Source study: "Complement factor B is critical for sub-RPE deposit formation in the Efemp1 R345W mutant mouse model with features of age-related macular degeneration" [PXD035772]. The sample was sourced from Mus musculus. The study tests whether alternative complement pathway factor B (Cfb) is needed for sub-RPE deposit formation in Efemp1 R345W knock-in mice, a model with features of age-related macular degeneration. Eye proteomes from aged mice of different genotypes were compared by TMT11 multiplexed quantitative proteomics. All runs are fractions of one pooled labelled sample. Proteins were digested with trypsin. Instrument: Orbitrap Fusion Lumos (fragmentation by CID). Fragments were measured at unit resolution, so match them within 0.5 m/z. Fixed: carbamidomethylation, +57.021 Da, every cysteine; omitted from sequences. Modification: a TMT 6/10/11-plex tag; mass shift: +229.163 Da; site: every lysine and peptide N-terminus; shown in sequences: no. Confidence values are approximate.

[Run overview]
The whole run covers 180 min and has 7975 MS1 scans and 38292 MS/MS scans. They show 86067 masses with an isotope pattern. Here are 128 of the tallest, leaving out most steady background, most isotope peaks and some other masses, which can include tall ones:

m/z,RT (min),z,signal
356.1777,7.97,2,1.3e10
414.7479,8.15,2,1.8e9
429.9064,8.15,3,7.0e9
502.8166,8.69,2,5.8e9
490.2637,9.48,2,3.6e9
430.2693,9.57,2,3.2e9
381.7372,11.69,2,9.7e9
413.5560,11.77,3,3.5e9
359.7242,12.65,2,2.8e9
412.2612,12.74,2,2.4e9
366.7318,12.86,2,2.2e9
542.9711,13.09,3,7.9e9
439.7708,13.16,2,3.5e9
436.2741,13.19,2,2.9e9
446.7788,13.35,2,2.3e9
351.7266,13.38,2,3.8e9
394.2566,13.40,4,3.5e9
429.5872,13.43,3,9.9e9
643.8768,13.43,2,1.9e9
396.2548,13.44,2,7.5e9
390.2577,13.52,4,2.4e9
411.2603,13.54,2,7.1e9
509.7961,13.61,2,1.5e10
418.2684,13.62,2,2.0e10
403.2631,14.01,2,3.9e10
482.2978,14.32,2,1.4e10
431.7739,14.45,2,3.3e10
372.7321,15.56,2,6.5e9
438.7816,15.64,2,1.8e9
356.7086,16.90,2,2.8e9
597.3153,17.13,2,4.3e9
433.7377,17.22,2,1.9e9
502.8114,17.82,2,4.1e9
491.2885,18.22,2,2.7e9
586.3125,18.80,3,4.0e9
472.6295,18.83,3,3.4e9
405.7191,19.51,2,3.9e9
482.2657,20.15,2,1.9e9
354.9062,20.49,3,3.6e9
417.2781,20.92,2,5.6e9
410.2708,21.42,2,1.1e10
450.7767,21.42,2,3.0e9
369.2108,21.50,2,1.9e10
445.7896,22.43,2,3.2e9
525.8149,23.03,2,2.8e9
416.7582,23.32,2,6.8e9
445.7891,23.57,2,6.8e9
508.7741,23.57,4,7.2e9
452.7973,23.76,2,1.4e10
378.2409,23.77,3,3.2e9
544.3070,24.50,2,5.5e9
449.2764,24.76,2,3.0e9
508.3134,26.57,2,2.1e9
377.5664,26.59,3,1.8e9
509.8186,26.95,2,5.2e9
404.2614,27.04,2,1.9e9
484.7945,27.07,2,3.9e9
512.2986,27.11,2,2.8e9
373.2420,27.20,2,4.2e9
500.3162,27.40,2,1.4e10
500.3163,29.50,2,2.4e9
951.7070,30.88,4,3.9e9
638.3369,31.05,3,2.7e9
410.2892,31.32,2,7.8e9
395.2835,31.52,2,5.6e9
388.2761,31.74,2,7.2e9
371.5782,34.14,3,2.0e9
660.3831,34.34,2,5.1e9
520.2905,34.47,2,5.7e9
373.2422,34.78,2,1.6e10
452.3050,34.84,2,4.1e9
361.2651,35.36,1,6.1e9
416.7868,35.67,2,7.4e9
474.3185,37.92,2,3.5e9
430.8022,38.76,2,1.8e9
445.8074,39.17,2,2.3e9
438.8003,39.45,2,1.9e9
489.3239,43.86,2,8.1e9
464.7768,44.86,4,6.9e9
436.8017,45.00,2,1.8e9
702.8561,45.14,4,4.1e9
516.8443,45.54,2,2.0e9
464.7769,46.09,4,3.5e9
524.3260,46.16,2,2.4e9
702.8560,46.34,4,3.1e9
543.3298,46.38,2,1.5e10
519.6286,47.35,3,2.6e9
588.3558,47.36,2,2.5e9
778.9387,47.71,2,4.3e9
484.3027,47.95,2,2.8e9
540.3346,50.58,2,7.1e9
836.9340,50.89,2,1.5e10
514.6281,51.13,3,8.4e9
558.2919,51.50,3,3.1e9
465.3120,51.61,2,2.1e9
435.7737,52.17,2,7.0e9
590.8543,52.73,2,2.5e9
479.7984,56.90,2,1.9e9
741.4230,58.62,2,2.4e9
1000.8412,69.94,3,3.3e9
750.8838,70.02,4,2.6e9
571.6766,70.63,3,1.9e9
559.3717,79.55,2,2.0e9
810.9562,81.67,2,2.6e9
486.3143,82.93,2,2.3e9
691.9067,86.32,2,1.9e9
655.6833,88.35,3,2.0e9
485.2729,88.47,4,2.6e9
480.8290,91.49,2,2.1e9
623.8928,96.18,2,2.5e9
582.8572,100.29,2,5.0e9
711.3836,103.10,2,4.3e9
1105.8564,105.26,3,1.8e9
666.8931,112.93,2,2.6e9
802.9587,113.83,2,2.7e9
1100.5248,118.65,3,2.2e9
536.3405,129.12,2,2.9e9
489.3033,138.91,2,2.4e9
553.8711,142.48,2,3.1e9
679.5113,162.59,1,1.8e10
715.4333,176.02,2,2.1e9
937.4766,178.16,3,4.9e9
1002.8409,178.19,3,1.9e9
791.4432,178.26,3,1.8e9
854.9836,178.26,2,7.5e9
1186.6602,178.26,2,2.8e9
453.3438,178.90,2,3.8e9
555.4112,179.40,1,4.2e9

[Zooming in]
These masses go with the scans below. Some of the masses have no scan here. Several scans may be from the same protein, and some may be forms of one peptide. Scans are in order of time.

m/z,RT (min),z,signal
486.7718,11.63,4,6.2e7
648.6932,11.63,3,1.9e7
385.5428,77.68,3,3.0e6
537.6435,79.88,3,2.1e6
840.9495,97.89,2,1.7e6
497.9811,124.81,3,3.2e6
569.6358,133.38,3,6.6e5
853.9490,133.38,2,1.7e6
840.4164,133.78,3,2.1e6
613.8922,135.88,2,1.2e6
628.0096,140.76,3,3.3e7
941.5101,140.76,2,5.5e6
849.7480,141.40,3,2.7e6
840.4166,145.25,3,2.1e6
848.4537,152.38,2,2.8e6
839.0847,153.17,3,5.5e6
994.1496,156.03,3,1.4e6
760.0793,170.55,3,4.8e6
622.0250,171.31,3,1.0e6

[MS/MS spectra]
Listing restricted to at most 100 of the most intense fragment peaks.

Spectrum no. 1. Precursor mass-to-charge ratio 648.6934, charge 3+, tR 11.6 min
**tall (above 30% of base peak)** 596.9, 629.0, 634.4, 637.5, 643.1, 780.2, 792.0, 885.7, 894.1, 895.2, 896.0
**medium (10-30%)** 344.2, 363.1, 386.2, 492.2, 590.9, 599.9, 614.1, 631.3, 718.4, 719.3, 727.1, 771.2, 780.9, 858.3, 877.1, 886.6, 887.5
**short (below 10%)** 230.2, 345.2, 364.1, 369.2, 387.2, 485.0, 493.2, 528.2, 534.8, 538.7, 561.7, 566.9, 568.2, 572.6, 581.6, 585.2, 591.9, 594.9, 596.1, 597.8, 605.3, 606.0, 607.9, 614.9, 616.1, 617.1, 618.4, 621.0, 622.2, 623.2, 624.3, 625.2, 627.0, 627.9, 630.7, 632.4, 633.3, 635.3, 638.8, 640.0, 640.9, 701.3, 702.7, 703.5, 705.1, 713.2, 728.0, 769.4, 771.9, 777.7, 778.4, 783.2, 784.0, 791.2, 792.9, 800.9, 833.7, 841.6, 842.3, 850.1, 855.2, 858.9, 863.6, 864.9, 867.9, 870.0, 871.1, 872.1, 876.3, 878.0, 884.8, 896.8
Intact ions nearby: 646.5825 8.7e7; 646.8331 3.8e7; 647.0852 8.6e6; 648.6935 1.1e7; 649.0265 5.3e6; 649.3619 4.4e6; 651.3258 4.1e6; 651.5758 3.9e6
ID: RPGGSQGKPEETSR (prob. 99%)
Protein: Transmembrane protein 143 (Tmem143, Q8VD26)
Marked peaks:
| m/z | ion |
|---|---|
| 363.1 | y3 |
| 492.2 | y4 |
| 718.4 | y6 |
| 780.2 | y13^2 |
| 386.2 | b1 |
| 614.1 | b8^2 |
| 727.1 | b10^2 |
| 885.7 | b13^2 |
| 590.9 | b13^3 |
| 605.3 | b8-17^2 or b8-18^2 |
| 364.1 | y3 13C |
| 387.2 | b1 13C |
| 493.2 | y4 13C |
| 719.3 | y6 13C |

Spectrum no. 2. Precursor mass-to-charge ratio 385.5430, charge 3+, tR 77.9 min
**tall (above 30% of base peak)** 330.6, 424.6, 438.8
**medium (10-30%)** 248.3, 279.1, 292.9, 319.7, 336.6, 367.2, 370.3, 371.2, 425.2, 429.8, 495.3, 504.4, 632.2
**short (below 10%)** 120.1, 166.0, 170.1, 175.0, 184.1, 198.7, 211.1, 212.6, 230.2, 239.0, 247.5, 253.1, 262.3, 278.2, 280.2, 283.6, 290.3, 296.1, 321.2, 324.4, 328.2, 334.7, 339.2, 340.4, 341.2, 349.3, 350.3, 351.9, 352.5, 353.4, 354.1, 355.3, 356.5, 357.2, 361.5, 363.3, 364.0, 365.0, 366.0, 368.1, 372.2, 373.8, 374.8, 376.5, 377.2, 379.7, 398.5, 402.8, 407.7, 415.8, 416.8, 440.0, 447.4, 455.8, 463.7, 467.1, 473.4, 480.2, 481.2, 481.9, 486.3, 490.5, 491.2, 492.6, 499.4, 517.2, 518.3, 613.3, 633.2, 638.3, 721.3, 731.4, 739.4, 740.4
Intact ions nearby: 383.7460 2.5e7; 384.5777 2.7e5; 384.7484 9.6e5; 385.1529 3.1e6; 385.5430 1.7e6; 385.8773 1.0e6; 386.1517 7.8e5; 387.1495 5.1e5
ID: HGVDTHLF (prob. 99%)
Protein: Alpha-1-syntrophin (Snta1, Q61234)
Marked peaks:
| m/z | ion |
|---|---|
| 166.0 | y1 |
| 279.1 | y2 |
| 517.2 | y4 |
| 632.2 | y5 |
| 367.2 | b1 |
| 184.1 | b1^2 |
| 212.6 | b2^2 |
| 262.3 | b3^2 |
| 638.3 | b4 |
| 319.7 | b4^2 |
| 739.4 | b5 |
| 370.3 | b5^2 |
| 438.8 | b6^2 |
| 292.9 | b6^3 |
| 330.6 | b7^3 |
| 429.8 | b6-18^2 |
| 495.3 | b7^2 or a3 |
| 379.7 | prec-18^3 |
| 120.1 | immonium F |
| 633.2 | y5 13C |
| 740.4 | b5 13C |

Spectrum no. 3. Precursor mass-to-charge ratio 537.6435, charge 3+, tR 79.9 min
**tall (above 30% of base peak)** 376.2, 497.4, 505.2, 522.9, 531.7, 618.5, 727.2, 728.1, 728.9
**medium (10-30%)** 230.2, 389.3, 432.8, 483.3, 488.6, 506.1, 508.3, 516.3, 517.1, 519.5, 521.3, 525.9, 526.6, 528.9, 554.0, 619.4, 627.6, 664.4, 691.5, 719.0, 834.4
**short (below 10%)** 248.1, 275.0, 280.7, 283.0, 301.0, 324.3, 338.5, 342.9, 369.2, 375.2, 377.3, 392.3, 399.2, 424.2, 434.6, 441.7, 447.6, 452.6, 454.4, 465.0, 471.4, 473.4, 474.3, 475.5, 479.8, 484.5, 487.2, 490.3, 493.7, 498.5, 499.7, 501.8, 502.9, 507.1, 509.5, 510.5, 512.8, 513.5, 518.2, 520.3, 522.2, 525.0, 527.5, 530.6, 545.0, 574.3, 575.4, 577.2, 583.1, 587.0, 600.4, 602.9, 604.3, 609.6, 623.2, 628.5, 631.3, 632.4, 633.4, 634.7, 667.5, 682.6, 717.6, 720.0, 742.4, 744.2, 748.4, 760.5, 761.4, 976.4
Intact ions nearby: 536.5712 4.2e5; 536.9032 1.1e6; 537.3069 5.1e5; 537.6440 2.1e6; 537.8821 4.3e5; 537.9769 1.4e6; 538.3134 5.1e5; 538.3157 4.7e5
ID: YRVESELEK (prob. 99%)
Protein: IQ motif and SEC7 domain-containing protein 2 (Iqsec2, Q5DU25)
Marked peaks:
| m/z | ion |
|---|---|
| 376.2 | y1 |
| 505.2 | y2 |
| 834.4 | y5 |
| 389.3 | b4^2 |
| 432.8 | b5^2 |
| 497.4 | b6^2 |
| 554.0 | b7^2 |
| 522.9 | y7-18^2 |
| 521.3 | a2 |
| 618.5 | y3 or b8^2 |
| 377.3 | y1 13C |
| 506.1 | y2 13C |

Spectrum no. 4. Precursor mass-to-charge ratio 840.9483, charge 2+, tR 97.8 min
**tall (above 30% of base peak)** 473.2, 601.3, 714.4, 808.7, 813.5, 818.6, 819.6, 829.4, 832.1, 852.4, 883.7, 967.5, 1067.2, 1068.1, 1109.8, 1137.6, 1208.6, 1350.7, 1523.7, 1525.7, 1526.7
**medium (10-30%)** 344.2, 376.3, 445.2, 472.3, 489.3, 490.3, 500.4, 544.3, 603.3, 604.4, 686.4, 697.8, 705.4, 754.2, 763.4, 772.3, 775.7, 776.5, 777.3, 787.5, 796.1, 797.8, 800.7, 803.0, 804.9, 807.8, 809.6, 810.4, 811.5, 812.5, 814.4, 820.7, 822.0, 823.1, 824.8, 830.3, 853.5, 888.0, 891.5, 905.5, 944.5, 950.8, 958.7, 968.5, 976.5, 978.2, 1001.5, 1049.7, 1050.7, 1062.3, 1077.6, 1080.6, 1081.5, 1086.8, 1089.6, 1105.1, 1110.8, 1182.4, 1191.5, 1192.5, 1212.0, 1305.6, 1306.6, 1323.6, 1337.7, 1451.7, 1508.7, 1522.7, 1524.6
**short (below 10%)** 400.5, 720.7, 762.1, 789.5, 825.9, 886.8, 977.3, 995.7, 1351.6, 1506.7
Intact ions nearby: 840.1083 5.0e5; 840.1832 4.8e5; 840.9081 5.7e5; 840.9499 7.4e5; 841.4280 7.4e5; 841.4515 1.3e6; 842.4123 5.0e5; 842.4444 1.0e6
ID: NEAGIDFTNNK (prob. 99%)
Protein: Centrosomal protein POC5 (Poc5, Q9DBS8)
Marked peaks:
| m/z | ion |
|---|---|
| 376.3 | y1 |
| 490.3 | y2 |
| 604.4 | y3 |
| 705.4 | y4 |
| 852.4 | y5 |
| 967.5 | y6 |
| 1080.6 | y7 |
| 1137.6 | y8 |
| 1208.6 | y9 |
| 1337.7 | y10 |
| 344.2 | b1 |
| 473.2 | b2 |
| 544.3 | b3 |
| 601.3 | b4 |
| 714.4 | b5 |
| 829.4 | b6 |
| 976.5 | b7 |
| 1077.6 | b8 |
| 1191.5 | b9 |
| 1305.6 | b10 |
| 472.3 | y2-18 |
| 811.5 | b6-18 |
| 445.2 | a2 |
| 832.1 | prec-18^2 |
| 830.3 | b6 13C |
| 853.5 | y5 13C |
| 968.5 | y6 13C |
| 977.3 | b7 13C |
| 1081.5 | y7 13C |
| 1192.5 | b9 13C |
| 1306.6 | b10 13C |

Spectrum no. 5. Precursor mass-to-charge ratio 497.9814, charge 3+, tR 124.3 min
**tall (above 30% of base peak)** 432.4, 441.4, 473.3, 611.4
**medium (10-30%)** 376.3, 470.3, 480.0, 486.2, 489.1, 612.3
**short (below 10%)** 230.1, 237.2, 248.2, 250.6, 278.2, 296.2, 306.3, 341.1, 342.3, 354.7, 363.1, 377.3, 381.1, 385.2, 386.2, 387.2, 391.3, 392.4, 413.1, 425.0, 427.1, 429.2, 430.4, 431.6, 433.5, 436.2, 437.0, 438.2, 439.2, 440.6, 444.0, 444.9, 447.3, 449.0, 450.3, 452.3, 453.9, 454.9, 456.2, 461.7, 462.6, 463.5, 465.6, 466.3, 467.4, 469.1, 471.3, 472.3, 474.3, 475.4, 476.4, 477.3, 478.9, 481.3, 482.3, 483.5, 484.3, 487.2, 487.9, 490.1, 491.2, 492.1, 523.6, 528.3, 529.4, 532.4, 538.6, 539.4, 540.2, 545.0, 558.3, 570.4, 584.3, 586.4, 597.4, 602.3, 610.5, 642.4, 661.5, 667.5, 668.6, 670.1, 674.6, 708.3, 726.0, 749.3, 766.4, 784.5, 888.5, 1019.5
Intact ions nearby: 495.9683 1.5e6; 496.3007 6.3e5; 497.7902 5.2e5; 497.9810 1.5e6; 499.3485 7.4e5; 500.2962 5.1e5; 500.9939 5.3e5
ID: GVPQPPTLPK (prob. 99%)
Protein: Btk-PH-domain binding protein (Mllt1, Q9ERL0)
Marked peaks:
| m/z | ion |
|---|---|
| 376.3 | y1 |
| 473.3 | y2 |
| 586.4 | y3 |
| 784.5 | y5 |
| 441.4 | y6^2 |
| 386.2 | b2 |
| 611.4 | b4 |
| 432.4 | y6-18^2 |
| 466.3 | b3-17 |
| 377.3 | y1 13C |
| 467.4 | b3-17 13C |
| 474.3 | y2 13C |
| 612.3 | b4 13C |

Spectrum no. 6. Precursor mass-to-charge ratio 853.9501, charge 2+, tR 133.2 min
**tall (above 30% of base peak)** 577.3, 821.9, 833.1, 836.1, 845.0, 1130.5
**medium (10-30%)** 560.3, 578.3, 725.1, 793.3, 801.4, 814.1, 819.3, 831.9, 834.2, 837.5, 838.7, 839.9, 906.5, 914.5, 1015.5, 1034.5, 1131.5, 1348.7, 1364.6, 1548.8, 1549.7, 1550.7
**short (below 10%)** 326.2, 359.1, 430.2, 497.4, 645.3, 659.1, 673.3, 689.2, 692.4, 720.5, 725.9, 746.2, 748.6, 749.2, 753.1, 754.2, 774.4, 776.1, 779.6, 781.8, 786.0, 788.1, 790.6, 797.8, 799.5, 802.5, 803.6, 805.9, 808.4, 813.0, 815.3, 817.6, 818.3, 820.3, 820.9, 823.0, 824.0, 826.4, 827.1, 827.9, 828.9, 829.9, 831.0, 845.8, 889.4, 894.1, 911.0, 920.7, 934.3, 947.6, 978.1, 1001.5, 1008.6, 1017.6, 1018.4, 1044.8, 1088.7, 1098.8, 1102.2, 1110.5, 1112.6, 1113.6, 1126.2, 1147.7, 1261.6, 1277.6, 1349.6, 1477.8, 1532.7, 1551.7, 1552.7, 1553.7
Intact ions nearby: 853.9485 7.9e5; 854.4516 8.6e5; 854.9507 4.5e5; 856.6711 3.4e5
ID: ESNLQLTDFSPAR (prob. 99%)
Protein: Actin maturation protease (Actmap, J3QPC3)
Marked peaks:
| m/z | ion |
|---|---|
| 430.2 | y4 |
| 577.3 | y5 |
| 692.4 | y6 |
| 793.3 | y7 |
| 906.5 | y8 |
| 1034.5 | y9 |
| 1147.7 | y10 |
| 1261.6 | y11 |
| 1348.7 | y12 |
| 359.1 | b1 |
| 560.3 | b3 |
| 673.3 | b4 |
| 801.4 | b5 |
| 914.5 | b6 |
| 1015.5 | b7 |
| 1130.5 | b8 |
| 1277.6 | b9 |
| 1364.6 | b10 |
| 1532.7 | b12 |
| 326.2 | y3-17 |
| 889.4 | y8-17 |
| 1112.6 | b8-18 |
| 1113.6 | b8-17 |
| 645.3 | a4 |
| 845.0 | prec-18^2 |
| 578.3 | y5 13C |
| 802.5 | b5 13C |
| 1131.5 | b8 13C |
| 1349.6 | y12 13C |

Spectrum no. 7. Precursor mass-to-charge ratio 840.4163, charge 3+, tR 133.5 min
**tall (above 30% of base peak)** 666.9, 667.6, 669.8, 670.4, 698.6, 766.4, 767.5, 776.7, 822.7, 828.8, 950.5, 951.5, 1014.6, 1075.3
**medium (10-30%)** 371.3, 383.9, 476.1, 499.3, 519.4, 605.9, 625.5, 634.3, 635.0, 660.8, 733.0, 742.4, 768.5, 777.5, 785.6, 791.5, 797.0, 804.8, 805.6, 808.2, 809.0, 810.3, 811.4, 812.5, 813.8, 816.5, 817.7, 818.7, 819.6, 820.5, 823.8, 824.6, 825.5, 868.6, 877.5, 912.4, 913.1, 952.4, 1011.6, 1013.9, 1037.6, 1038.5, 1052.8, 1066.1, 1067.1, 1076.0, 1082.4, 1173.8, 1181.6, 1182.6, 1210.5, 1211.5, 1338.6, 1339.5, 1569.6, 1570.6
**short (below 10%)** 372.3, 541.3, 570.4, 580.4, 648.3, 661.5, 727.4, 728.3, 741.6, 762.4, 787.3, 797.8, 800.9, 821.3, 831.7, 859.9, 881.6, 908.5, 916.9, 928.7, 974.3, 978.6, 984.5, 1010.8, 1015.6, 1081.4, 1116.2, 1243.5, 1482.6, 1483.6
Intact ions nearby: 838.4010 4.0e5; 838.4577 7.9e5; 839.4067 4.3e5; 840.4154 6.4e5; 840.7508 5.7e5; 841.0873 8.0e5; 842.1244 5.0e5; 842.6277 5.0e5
ID: AAFEW(+3.99)NEEGAGSSPSPGLQPVR (prob. 90%)
Protein: Pigment epithelium-derived factor (Serpinf1, P97298)
Marked peaks:
| m/z | ion |
|---|---|
| 371.3 | y3 |
| 499.3 | y4 |
| 766.4 | y7 |
| 383.9 | y7^2 |
| 950.5 | y9 |
| 1037.6 | y10 |
| 1181.6 | y12 |
| 648.3 | b4 |
| 1210.5 | b8 |
| 1338.6 | b10 |
| 698.6 | b11^2 |
| 1482.6 | b12 |
| 1569.6 | b13 |
| 785.6 | b13^2 |
| 877.5 | b15^2 |
| 1075.3 | b19^2 |
| 733.0 | b12-18^2 |
| 776.7 | b13-18^2 |
| 868.6 | b15-18^2 |
| 519.4 | y10^2 or b3 |
| 951.5 | y9 13C |
| 1038.5 | y10 13C |
| 1182.6 | y12 13C |
| 1211.5 | b8 13C |
| 1339.5 | b10 13C |
| 1483.6 | b12 13C |
| 1570.6 | b13 13C |

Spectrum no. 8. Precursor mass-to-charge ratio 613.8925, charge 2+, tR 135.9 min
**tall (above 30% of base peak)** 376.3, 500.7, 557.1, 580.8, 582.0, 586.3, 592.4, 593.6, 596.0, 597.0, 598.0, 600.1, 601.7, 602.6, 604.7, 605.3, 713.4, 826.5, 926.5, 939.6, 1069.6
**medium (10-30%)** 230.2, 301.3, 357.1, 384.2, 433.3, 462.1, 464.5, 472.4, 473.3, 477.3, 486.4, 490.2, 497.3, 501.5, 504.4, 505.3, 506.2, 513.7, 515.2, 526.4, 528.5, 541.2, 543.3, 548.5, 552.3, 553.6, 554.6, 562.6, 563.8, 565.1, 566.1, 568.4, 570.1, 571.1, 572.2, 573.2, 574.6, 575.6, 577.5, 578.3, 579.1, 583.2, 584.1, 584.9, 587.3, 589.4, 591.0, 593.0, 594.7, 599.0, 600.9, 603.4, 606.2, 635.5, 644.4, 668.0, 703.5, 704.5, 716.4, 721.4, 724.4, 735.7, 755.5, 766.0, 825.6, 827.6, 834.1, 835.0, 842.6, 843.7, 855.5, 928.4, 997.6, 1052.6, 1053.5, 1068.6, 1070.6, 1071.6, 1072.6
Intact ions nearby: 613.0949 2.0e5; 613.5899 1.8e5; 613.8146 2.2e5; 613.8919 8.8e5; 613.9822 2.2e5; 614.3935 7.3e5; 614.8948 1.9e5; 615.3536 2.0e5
ID: AAGGNLLILR (prob. 99%)
Protein: F-box only protein 41 (Fbxo41, Q6NS60)
Marked peaks:
| m/z | ion |
|---|---|
| 855.5 | y8 |
| 926.5 | y9 |
| 301.3 | b1 |
| 713.4 | b6 |
| 826.5 | b7 |
| 939.6 | b8 |
| 1052.6 | b9 |
| 384.2 | y3-17 |
| 497.3 | y4-17 |
| 604.7 | prec-18^2 |
| 827.6 | b7 13C |
| 1053.5 | b9 13C |

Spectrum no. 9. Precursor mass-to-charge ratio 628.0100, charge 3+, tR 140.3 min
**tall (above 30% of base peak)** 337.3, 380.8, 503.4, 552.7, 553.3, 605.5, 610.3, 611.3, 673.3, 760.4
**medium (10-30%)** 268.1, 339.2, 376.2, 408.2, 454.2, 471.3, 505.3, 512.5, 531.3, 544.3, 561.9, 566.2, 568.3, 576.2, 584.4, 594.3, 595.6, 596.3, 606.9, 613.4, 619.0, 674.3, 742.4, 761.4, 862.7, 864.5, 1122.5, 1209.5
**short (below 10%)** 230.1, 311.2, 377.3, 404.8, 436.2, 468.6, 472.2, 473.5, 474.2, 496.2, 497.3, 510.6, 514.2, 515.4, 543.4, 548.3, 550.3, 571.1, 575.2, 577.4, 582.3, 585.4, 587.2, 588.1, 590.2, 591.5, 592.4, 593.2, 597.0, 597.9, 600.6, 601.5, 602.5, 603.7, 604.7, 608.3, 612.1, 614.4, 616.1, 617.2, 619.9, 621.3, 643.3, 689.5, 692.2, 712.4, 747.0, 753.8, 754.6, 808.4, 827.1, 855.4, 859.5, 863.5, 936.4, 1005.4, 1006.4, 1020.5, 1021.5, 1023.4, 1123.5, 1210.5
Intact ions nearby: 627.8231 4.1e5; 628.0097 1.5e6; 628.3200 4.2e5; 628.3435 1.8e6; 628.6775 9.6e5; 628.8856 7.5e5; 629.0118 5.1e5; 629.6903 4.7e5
ID: LSCFAQSVSPAEK (prob. 99%)
Protein: Fascin (Fscn1, Q61553)
Marked peaks:
| m/z | ion |
|---|---|
| 376.2 | y1 |
| 505.3 | y2 |
| 576.2 | y3 |
| 673.3 | y4 |
| 337.3 | y4^2 |
| 760.4 | y5 |
| 380.8 | y5^2 |
| 859.5 | y6 |
| 590.2 | b3 |
| 808.4 | b5 |
| 936.4 | b6 |
| 1023.4 | b7 |
| 512.5 | b7^2 |
| 1122.5 | b8 |
| 561.9 | b8^2 |
| 1209.5 | b9 |
| 605.5 | b9^2 |
| 742.4 | y5-18 |
| 503.4 | b7-18^2 |
| 552.7 | b8-18^2 |
| 596.3 | b9-18^2 |
| 377.3 | y1 13C |
| 577.4 | y3 13C |
| 674.3 | y4 13C |
| 761.4 | y5 13C |
| 1123.5 | b8 13C |
| 1210.5 | b9 13C |

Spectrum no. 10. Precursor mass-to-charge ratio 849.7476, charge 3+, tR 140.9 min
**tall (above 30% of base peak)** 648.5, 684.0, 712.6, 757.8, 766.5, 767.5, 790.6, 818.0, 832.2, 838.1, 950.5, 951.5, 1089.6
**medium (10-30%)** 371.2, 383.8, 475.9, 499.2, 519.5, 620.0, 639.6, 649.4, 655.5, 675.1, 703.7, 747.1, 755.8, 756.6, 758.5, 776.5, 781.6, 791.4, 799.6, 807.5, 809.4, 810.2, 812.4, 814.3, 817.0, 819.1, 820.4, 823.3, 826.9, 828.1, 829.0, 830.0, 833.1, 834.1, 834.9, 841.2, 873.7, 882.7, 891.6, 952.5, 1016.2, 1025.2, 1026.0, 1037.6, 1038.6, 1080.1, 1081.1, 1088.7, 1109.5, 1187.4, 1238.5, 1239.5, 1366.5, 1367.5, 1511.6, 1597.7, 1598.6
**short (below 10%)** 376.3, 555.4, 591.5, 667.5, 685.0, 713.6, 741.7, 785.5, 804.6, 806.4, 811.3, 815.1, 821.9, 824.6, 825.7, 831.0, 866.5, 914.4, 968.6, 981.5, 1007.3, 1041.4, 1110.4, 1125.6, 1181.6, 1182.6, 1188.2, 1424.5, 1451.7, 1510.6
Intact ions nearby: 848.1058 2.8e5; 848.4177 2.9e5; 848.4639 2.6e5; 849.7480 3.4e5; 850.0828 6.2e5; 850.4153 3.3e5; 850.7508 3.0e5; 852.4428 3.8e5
Compared with scan 7, the neutral mass is about 27.99 Da heavier. The peaks in common include that scan's y3, y4, y7, y7^2, y9, y10 and y12. Shifted by that mass, divided by the ion's charge: that scan's b8 to 1238.5, b10 to 1366.5, b11^2 to 712.6, b12 to 1510.6, b13 to 1597.7.
ID: AAFEW(+31.99)NEEGAGSSPSPGLQPVR (prob. 85%)
Protein: Pigment epithelium-derived factor (Serpinf1, P97298)
Marked peaks:
| m/z | ion |
|---|---|
| 371.2 | y3 |
| 499.2 | y4 |
| 766.5 | y7 |
| 383.8 | y7^2 |
| 950.5 | y9 |
| 475.9 | y9^2 |
| 1037.6 | y10 |
| 1181.6 | y12 |
| 591.5 | y12^2 |
| 655.5 | y14^2 |
| 866.5 | b5 |
| 1109.5 | b7 |
| 1238.5 | b8 |
| 1366.5 | b10 |
| 712.6 | b11^2 |
| 1510.6 | b12 |
| 755.8 | b12^2 |
| 1597.7 | b13 |
| 799.6 | b13^2 |
| 891.6 | b15^2 |
| 968.6 | b17^2 |
| 1025.2 | b18^2 |
| 790.6 | b13-18^2 |
| 648.5 | b4 or b9^2 |
| 767.5 | y7 13C |
| 951.5 | y9 13C |
| 1038.6 | y10 13C |
| 1110.4 | b7 13C |
| 1239.5 | b8 13C |
| 1367.5 | b10 13C |
| 1598.6 | b13 13C |

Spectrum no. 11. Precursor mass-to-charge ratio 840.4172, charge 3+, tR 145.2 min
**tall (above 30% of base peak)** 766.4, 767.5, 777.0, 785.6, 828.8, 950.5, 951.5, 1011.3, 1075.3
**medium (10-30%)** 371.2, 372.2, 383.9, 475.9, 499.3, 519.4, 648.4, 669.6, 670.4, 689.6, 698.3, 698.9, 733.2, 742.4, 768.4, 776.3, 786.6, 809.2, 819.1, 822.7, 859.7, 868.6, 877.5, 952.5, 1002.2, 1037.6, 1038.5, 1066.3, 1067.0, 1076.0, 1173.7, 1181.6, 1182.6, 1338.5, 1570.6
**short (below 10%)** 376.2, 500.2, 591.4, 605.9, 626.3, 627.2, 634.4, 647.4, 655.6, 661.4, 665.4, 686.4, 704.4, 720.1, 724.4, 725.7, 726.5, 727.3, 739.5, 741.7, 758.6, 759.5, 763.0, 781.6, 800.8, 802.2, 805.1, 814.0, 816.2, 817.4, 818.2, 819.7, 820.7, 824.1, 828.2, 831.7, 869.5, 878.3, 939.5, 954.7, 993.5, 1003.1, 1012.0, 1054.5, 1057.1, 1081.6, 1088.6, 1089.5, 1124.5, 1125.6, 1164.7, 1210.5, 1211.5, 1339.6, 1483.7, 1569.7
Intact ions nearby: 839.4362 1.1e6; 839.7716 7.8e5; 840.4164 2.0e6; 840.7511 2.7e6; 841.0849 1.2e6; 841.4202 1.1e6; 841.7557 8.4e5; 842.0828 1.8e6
The same precursor as scan 7, but 12 min later. Recurring here: that scan's b19^2, y3, y4, y7, y7^2, y9, y10 and y12.
ID: AAFEW(+3.99)NEEGAGSSPSPGLQPVR (prob. 85%)
Protein: Pigment epithelium-derived factor (Serpinf1, P97298)
Marked peaks:
| m/z | ion |
|---|---|
| 371.2 | y3 |
| 499.3 | y4 |
| 766.4 | y7 |
| 383.9 | y7^2 |
| 950.5 | y9 |
| 475.9 | y9^2 |
| 1037.6 | y10 |
| 1124.5 | y11 |
| 1181.6 | y12 |
| 591.4 | y12^2 |
| 655.6 | y14^2 |
| 720.1 | y15^2 |
| 648.4 | b4 |
| 1081.6 | b7 |
| 1210.5 | b8 |
| 1338.5 | b10 |
| 698.3 | b11^2 |
| 741.7 | b12^2 |
| 1569.7 | b13 |
| 785.6 | b13^2 |
| 877.5 | b15^2 |
| 954.7 | b17^2 |
| 1011.3 | b18^2 |
| 1075.3 | b19^2 |
| 868.6 | b15-18^2 |
| 519.4 | y10^2 or b3 |
| 500.2 | y4 13C |
| 951.5 | y9 13C |
| 1038.5 | y10 13C |
| 1125.6 | y11 13C |
| 1211.5 | b8 13C |
| 1339.6 | b10 13C |

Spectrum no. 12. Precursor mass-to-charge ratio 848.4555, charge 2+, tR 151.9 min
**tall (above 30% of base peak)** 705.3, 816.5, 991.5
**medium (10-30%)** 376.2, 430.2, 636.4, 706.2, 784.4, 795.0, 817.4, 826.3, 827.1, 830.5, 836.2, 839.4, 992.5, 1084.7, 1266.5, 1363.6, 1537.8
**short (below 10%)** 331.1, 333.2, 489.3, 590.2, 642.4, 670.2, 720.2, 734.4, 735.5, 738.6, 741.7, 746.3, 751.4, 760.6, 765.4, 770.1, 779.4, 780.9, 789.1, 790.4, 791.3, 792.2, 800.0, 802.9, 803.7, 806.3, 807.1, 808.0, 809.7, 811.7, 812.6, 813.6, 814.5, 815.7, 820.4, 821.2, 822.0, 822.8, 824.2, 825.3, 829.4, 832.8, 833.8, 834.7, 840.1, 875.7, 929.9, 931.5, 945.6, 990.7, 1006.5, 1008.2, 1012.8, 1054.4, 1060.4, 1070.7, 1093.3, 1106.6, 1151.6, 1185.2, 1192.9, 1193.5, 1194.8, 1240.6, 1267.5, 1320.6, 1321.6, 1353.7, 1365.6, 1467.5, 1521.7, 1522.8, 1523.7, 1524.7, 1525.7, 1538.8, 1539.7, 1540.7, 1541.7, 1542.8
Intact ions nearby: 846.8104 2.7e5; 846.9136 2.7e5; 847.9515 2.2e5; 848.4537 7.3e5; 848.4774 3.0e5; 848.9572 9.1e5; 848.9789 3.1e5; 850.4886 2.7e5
ID: TVCDPEEFLK (prob. 99%)
Protein: Rho guanine nucleotide exchange factor 6 (Arhgef6, Q8K4I3)
Marked peaks:
| m/z | ion |
|---|---|
| 376.2 | y1 |
| 489.3 | y2 |
| 636.4 | y3 |
| 765.4 | y4 |
| 991.5 | y6 |
| 1106.6 | y7 |
| 1266.5 | y8 |
| 1365.6 | y9 |
| 331.1 | b1 |
| 430.2 | b2 |
| 590.2 | b3 |
| 705.3 | b4 |
| 931.5 | b6 |
| 1060.4 | b7 |
| 1320.6 | b9 |
| 784.4 | b5-18 |
| 839.4 | prec-18^2 |
| 706.2 | b4 13C |
| 992.5 | y6 13C |
| 1267.5 | y8 13C |
| 1321.6 | b9 13C |

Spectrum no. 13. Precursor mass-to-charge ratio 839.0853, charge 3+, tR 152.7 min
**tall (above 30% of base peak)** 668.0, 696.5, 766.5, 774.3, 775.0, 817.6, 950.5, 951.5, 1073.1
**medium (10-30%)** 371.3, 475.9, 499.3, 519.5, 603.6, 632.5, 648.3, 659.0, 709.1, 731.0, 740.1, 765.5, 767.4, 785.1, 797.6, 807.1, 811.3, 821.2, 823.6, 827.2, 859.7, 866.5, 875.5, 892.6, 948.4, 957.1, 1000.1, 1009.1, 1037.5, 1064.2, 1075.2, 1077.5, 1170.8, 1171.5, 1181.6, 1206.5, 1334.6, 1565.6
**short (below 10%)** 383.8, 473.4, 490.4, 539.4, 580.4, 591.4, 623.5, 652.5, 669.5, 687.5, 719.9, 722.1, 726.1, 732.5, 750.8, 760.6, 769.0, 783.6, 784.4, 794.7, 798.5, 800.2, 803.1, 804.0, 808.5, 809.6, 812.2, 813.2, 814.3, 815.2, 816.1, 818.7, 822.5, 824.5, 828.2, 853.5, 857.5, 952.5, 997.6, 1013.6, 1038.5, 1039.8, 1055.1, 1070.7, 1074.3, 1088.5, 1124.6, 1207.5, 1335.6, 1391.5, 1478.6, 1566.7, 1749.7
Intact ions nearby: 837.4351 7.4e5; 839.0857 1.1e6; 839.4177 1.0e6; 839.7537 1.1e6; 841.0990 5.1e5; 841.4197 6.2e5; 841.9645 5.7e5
Relative to scan 7, this peptide measures about 3.99 Da lighter. Shared peaks include scan 7's b4, y3, y4, y7, y7^2, y9, y10 and y12. Moved by the same mass, divided by the ion's charge: that scan's b8 to 1206.5, b10 to 1334.6, b11^2 to 696.5, b12 to 1478.6, b13 to 1565.6.
ID: AAFEWNEEGAGSSPSPGLQPVR (prob. 99%)
Protein: Pigment epithelium-derived factor (Serpinf1, P97298)
Marked peaks:
| m/z | ion |
|---|---|
| 371.3 | y3 |
| 499.3 | y4 |
| 669.5 | y6 |
| 766.5 | y7 |
| 383.8 | y7^2 |
| 853.5 | y8 |
| 950.5 | y9 |
| 475.9 | y9^2 |
| 1037.5 | y10 |
| 519.5 | y10^2 |
| 1124.6 | y11 |
| 1181.6 | y12 |
| 591.4 | y12^2 |
| 719.9 | y15^2 |
| 784.4 | y16^2 |
| 648.3 | b4 |
| 948.4 | b6 |
| 1077.5 | b7 |
| 1206.5 | b8 |
| 632.5 | b9^2 |
| 1334.6 | b10 |
| 668.0 | b10^2 |
| 1391.5 | b11 |
| 696.5 | b11^2 |
| 1478.6 | b12 |
| 740.1 | b12^2 |
| 1565.6 | b13 |
| 1749.7 | b15 |
| 875.5 | b15^2 |
| 1009.1 | b18^2 |
| 1073.1 | b19^2 |
| 1171.5 | b21^2 |
| 731.0 | b12-18^2 |
| 774.3 | b13-18^2 |
| 866.5 | b15-18^2 |
| 1000.1 | b18-18^2 |
| 1064.2 | b19-18^2 or y20-17^2 |
| 767.4 | y7 13C |
| 951.5 | y9 13C |
| 1038.5 | y10 13C |
| 1207.5 | b8 13C |
| 1335.6 | b10 13C |
| 1566.7 | b13 13C |

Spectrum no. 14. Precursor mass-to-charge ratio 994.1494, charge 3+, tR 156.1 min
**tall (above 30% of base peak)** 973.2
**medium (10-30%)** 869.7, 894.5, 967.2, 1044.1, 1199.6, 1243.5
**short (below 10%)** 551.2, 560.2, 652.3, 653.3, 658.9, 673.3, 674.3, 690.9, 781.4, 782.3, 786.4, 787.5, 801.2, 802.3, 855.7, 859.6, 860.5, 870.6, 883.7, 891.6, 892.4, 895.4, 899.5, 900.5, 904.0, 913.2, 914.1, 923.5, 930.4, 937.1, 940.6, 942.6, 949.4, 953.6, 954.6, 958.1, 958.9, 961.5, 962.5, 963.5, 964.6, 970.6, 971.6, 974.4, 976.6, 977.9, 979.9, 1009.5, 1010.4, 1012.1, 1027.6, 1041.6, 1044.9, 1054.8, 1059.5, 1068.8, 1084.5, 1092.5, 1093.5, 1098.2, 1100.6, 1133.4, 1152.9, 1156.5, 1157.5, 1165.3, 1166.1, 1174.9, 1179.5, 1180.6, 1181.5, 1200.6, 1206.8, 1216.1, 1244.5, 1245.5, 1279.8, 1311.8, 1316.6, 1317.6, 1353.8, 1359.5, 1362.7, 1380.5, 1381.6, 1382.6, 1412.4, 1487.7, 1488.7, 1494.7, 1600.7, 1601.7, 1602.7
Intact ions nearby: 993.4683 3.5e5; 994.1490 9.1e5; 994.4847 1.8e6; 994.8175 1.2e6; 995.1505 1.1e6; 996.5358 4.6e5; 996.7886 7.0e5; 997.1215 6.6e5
ID: ENSLILAGGDCQLHSM(+15.99)DLETGAFTR (prob. 99%)
Protein: THO complex subunit 6 homolog (Thoc6, Q5U4D9)
Marked peaks:
| m/z | ion |
|---|---|
| 551.2 | y5 |
| 652.3 | y6 |
| 781.4 | y7 |
| 894.5 | y8 |
| 1156.5 | y10 |
| 1243.5 | y11 |
| 1380.5 | y12 |
| 690.9 | y12^2 |
| 1041.6 | y19^2 |
| 560.2 | b3 |
| 673.3 | b4 |
| 786.4 | b5 |
| 899.5 | b6 |
| 970.6 | b7 |
| 1027.6 | b8 |
| 1084.5 | b9 |
| 1199.6 | b10 |
| 1487.7 | b12 |
| 1600.7 | b13 |
| 869.7 | b14^2 |
| 1044.1 | b17^2 |
| 1100.6 | b18^2 |
| 674.3 | b4 13C |
| 782.3 | y7 13C |
| 787.5 | b5 13C |
| 895.4 | y8 13C |
| 900.5 | b6 13C |
| 971.6 | b7 13C |
| 1157.5 | y10 13C |
| 1200.6 | b10 13C |
| 1244.5 | y11 13C |
| 1381.6 | y12 13C |
| 1488.7 | b12 13C |
| 1601.7 | b13 13C |

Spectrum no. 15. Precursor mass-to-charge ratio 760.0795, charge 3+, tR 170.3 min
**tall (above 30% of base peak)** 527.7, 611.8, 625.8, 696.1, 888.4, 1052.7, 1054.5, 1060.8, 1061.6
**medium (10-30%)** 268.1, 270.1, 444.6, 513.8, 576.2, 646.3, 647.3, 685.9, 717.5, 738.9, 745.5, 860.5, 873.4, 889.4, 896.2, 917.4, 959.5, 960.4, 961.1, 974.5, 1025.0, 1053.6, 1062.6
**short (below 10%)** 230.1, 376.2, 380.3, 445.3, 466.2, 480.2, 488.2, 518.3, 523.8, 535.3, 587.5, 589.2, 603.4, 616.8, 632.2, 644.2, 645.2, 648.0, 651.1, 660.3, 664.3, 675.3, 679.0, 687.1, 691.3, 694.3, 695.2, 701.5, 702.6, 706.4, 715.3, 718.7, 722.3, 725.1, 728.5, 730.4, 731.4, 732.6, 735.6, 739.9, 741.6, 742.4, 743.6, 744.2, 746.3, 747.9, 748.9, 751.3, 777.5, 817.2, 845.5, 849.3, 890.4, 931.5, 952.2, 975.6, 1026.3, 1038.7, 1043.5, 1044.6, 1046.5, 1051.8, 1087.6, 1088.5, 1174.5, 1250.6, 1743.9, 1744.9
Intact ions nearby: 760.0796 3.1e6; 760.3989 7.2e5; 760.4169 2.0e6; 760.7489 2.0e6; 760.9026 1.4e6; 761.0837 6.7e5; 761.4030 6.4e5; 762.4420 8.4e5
ID: EETGIEASQLTIIEGFRR (prob. 99%)
Protein: Bis(5'-nucleosyl)-tetraphosphatase [asymmetrical] (Nudt2, P56380)
Marked peaks:
| m/z | ion |
|---|---|
| 535.3 | y4 |
| 268.1 | y4^2 |
| 664.3 | y5 |
| 777.5 | y6 |
| 616.8 | y10^2 |
| 660.3 | y11^2 |
| 696.1 | y12^2 |
| 817.2 | y14^2 |
| 845.5 | y15^2 |
| 896.2 | y16^2 |
| 960.4 | y17^2 |
| 488.2 | b2 |
| 589.2 | b3 |
| 646.3 | b4 |
| 888.4 | b6 |
| 959.5 | b7 |
| 1046.5 | b8 |
| 1174.5 | b9 |
| 644.2 | b10^2 |
| 1743.9 | b14 |
| 1052.7 | b17^2 |
| 518.3 | y4-17 |
| 873.4 | y7-17 |
| 685.9 | b11-18^2 |
| 731.4 | a5 |
| 860.5 | a6 |
| 974.5 | b16^2 or y8-17 |
| 889.4 | b6 13C |
| 1744.9 | b14 13C |

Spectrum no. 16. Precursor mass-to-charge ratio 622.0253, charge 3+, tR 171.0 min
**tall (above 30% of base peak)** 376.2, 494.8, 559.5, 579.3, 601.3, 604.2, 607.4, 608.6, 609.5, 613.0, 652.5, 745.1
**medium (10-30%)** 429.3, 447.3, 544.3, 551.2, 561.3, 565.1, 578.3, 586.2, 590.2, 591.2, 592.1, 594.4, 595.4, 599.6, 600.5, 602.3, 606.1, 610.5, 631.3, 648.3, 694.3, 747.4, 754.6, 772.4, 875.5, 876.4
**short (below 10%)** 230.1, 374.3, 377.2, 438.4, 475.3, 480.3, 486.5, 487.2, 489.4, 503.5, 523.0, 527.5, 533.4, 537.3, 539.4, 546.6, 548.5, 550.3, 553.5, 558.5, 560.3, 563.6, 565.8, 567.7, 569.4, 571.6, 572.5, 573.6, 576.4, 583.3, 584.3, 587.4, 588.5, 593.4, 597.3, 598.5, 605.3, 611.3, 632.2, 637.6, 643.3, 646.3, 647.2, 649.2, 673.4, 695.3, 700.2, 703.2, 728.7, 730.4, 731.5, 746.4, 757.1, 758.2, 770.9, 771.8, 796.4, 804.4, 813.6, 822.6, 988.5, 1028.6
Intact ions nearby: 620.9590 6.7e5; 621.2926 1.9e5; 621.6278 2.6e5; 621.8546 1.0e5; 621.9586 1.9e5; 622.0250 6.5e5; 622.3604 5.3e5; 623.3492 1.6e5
ID: SLCLTALEVSNAK (prob. 99%)
Protein: Anaphase-promoting complex subunit 1 (Anapc1, P53995)
Marked peaks:
| m/z | ion |
|---|---|
| 376.2 | y1 |
| 447.3 | y2 |
| 561.3 | y3 |
| 648.3 | y4 |
| 747.4 | y5 |
| 590.2 | b3 |
| 804.4 | b5 |
| 875.5 | b6 |
| 438.4 | b6^2 |
| 988.5 | b7 |
| 494.8 | b7^2 |
| 559.5 | b8^2 |
| 652.5 | b10^2 |
| 745.1 | b12^2 |
| 544.3 | y3-17 |
| 631.3 | y4-17 |
| 429.3 | y2-18 or b6-18^2 |
| 377.2 | y1 13C |
| 632.2 | y4-17 13C |
| 649.2 | y4 13C |

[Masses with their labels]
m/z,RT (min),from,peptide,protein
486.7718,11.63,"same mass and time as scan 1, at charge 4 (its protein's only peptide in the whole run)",RPGGSQGKPEETSR,Tmem143 (rests on one peptide)
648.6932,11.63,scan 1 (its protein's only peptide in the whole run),RPGGSQGKPEETSR,Tmem143 (rests on one peptide)
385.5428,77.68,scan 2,HGVDTHLF,Snta1
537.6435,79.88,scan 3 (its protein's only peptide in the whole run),YRVESELEK,Iqsec2 (rests on one peptide)
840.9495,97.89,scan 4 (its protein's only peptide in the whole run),NEAGIDFTNNK,Poc5 (rests on one peptide)
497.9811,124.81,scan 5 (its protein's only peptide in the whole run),GVPQPPTLPK,Mllt1 (rests on one peptide)
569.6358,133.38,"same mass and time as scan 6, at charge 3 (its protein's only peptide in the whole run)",ESNLQLTDFSPAR,Actmap (rests on one peptide)
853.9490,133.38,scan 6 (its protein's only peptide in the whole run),ESNLQLTDFSPAR,Actmap (rests on one peptide)
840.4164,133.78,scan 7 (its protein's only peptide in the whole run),AAFEW(+3.99)NEEGAGSSPSPGLQPVR,Serpinf1 (rests on one peptide)
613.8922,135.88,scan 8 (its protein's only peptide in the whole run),AAGGNLLILR,Fbxo41 (rests on one peptide)
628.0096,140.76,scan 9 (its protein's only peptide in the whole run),LSCFAQSVSPAEK,Fscn1 (rests on one peptide)
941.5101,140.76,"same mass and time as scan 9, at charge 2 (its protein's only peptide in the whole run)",LSCFAQSVSPAEK,Fscn1 (rests on one peptide)
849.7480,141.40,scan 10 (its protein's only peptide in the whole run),AAFEW(+31.99)NEEGAGSSPSPGLQPVR,Serpinf1 (rests on one peptide)
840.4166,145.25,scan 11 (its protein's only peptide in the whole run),AAFEW(+3.99)NEEGAGSSPSPGLQPVR,Serpinf1 (rests on one peptide)
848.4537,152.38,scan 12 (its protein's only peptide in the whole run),TVCDPEEFLK,Arhgef6 (rests on one peptide)
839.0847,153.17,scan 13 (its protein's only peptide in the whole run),AAFEWNEEGAGSSPSPGLQPVR,Serpinf1 (rests on one peptide)
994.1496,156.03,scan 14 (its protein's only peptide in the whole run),ENSLILAGGDCQLHSM(+15.99)DLETGAFTR,Thoc6 (rests on one peptide)
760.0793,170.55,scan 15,EETGIEASQLTIIEGFRR,Nudt2
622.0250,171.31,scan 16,SLCLTALEVSNAK,Anapc1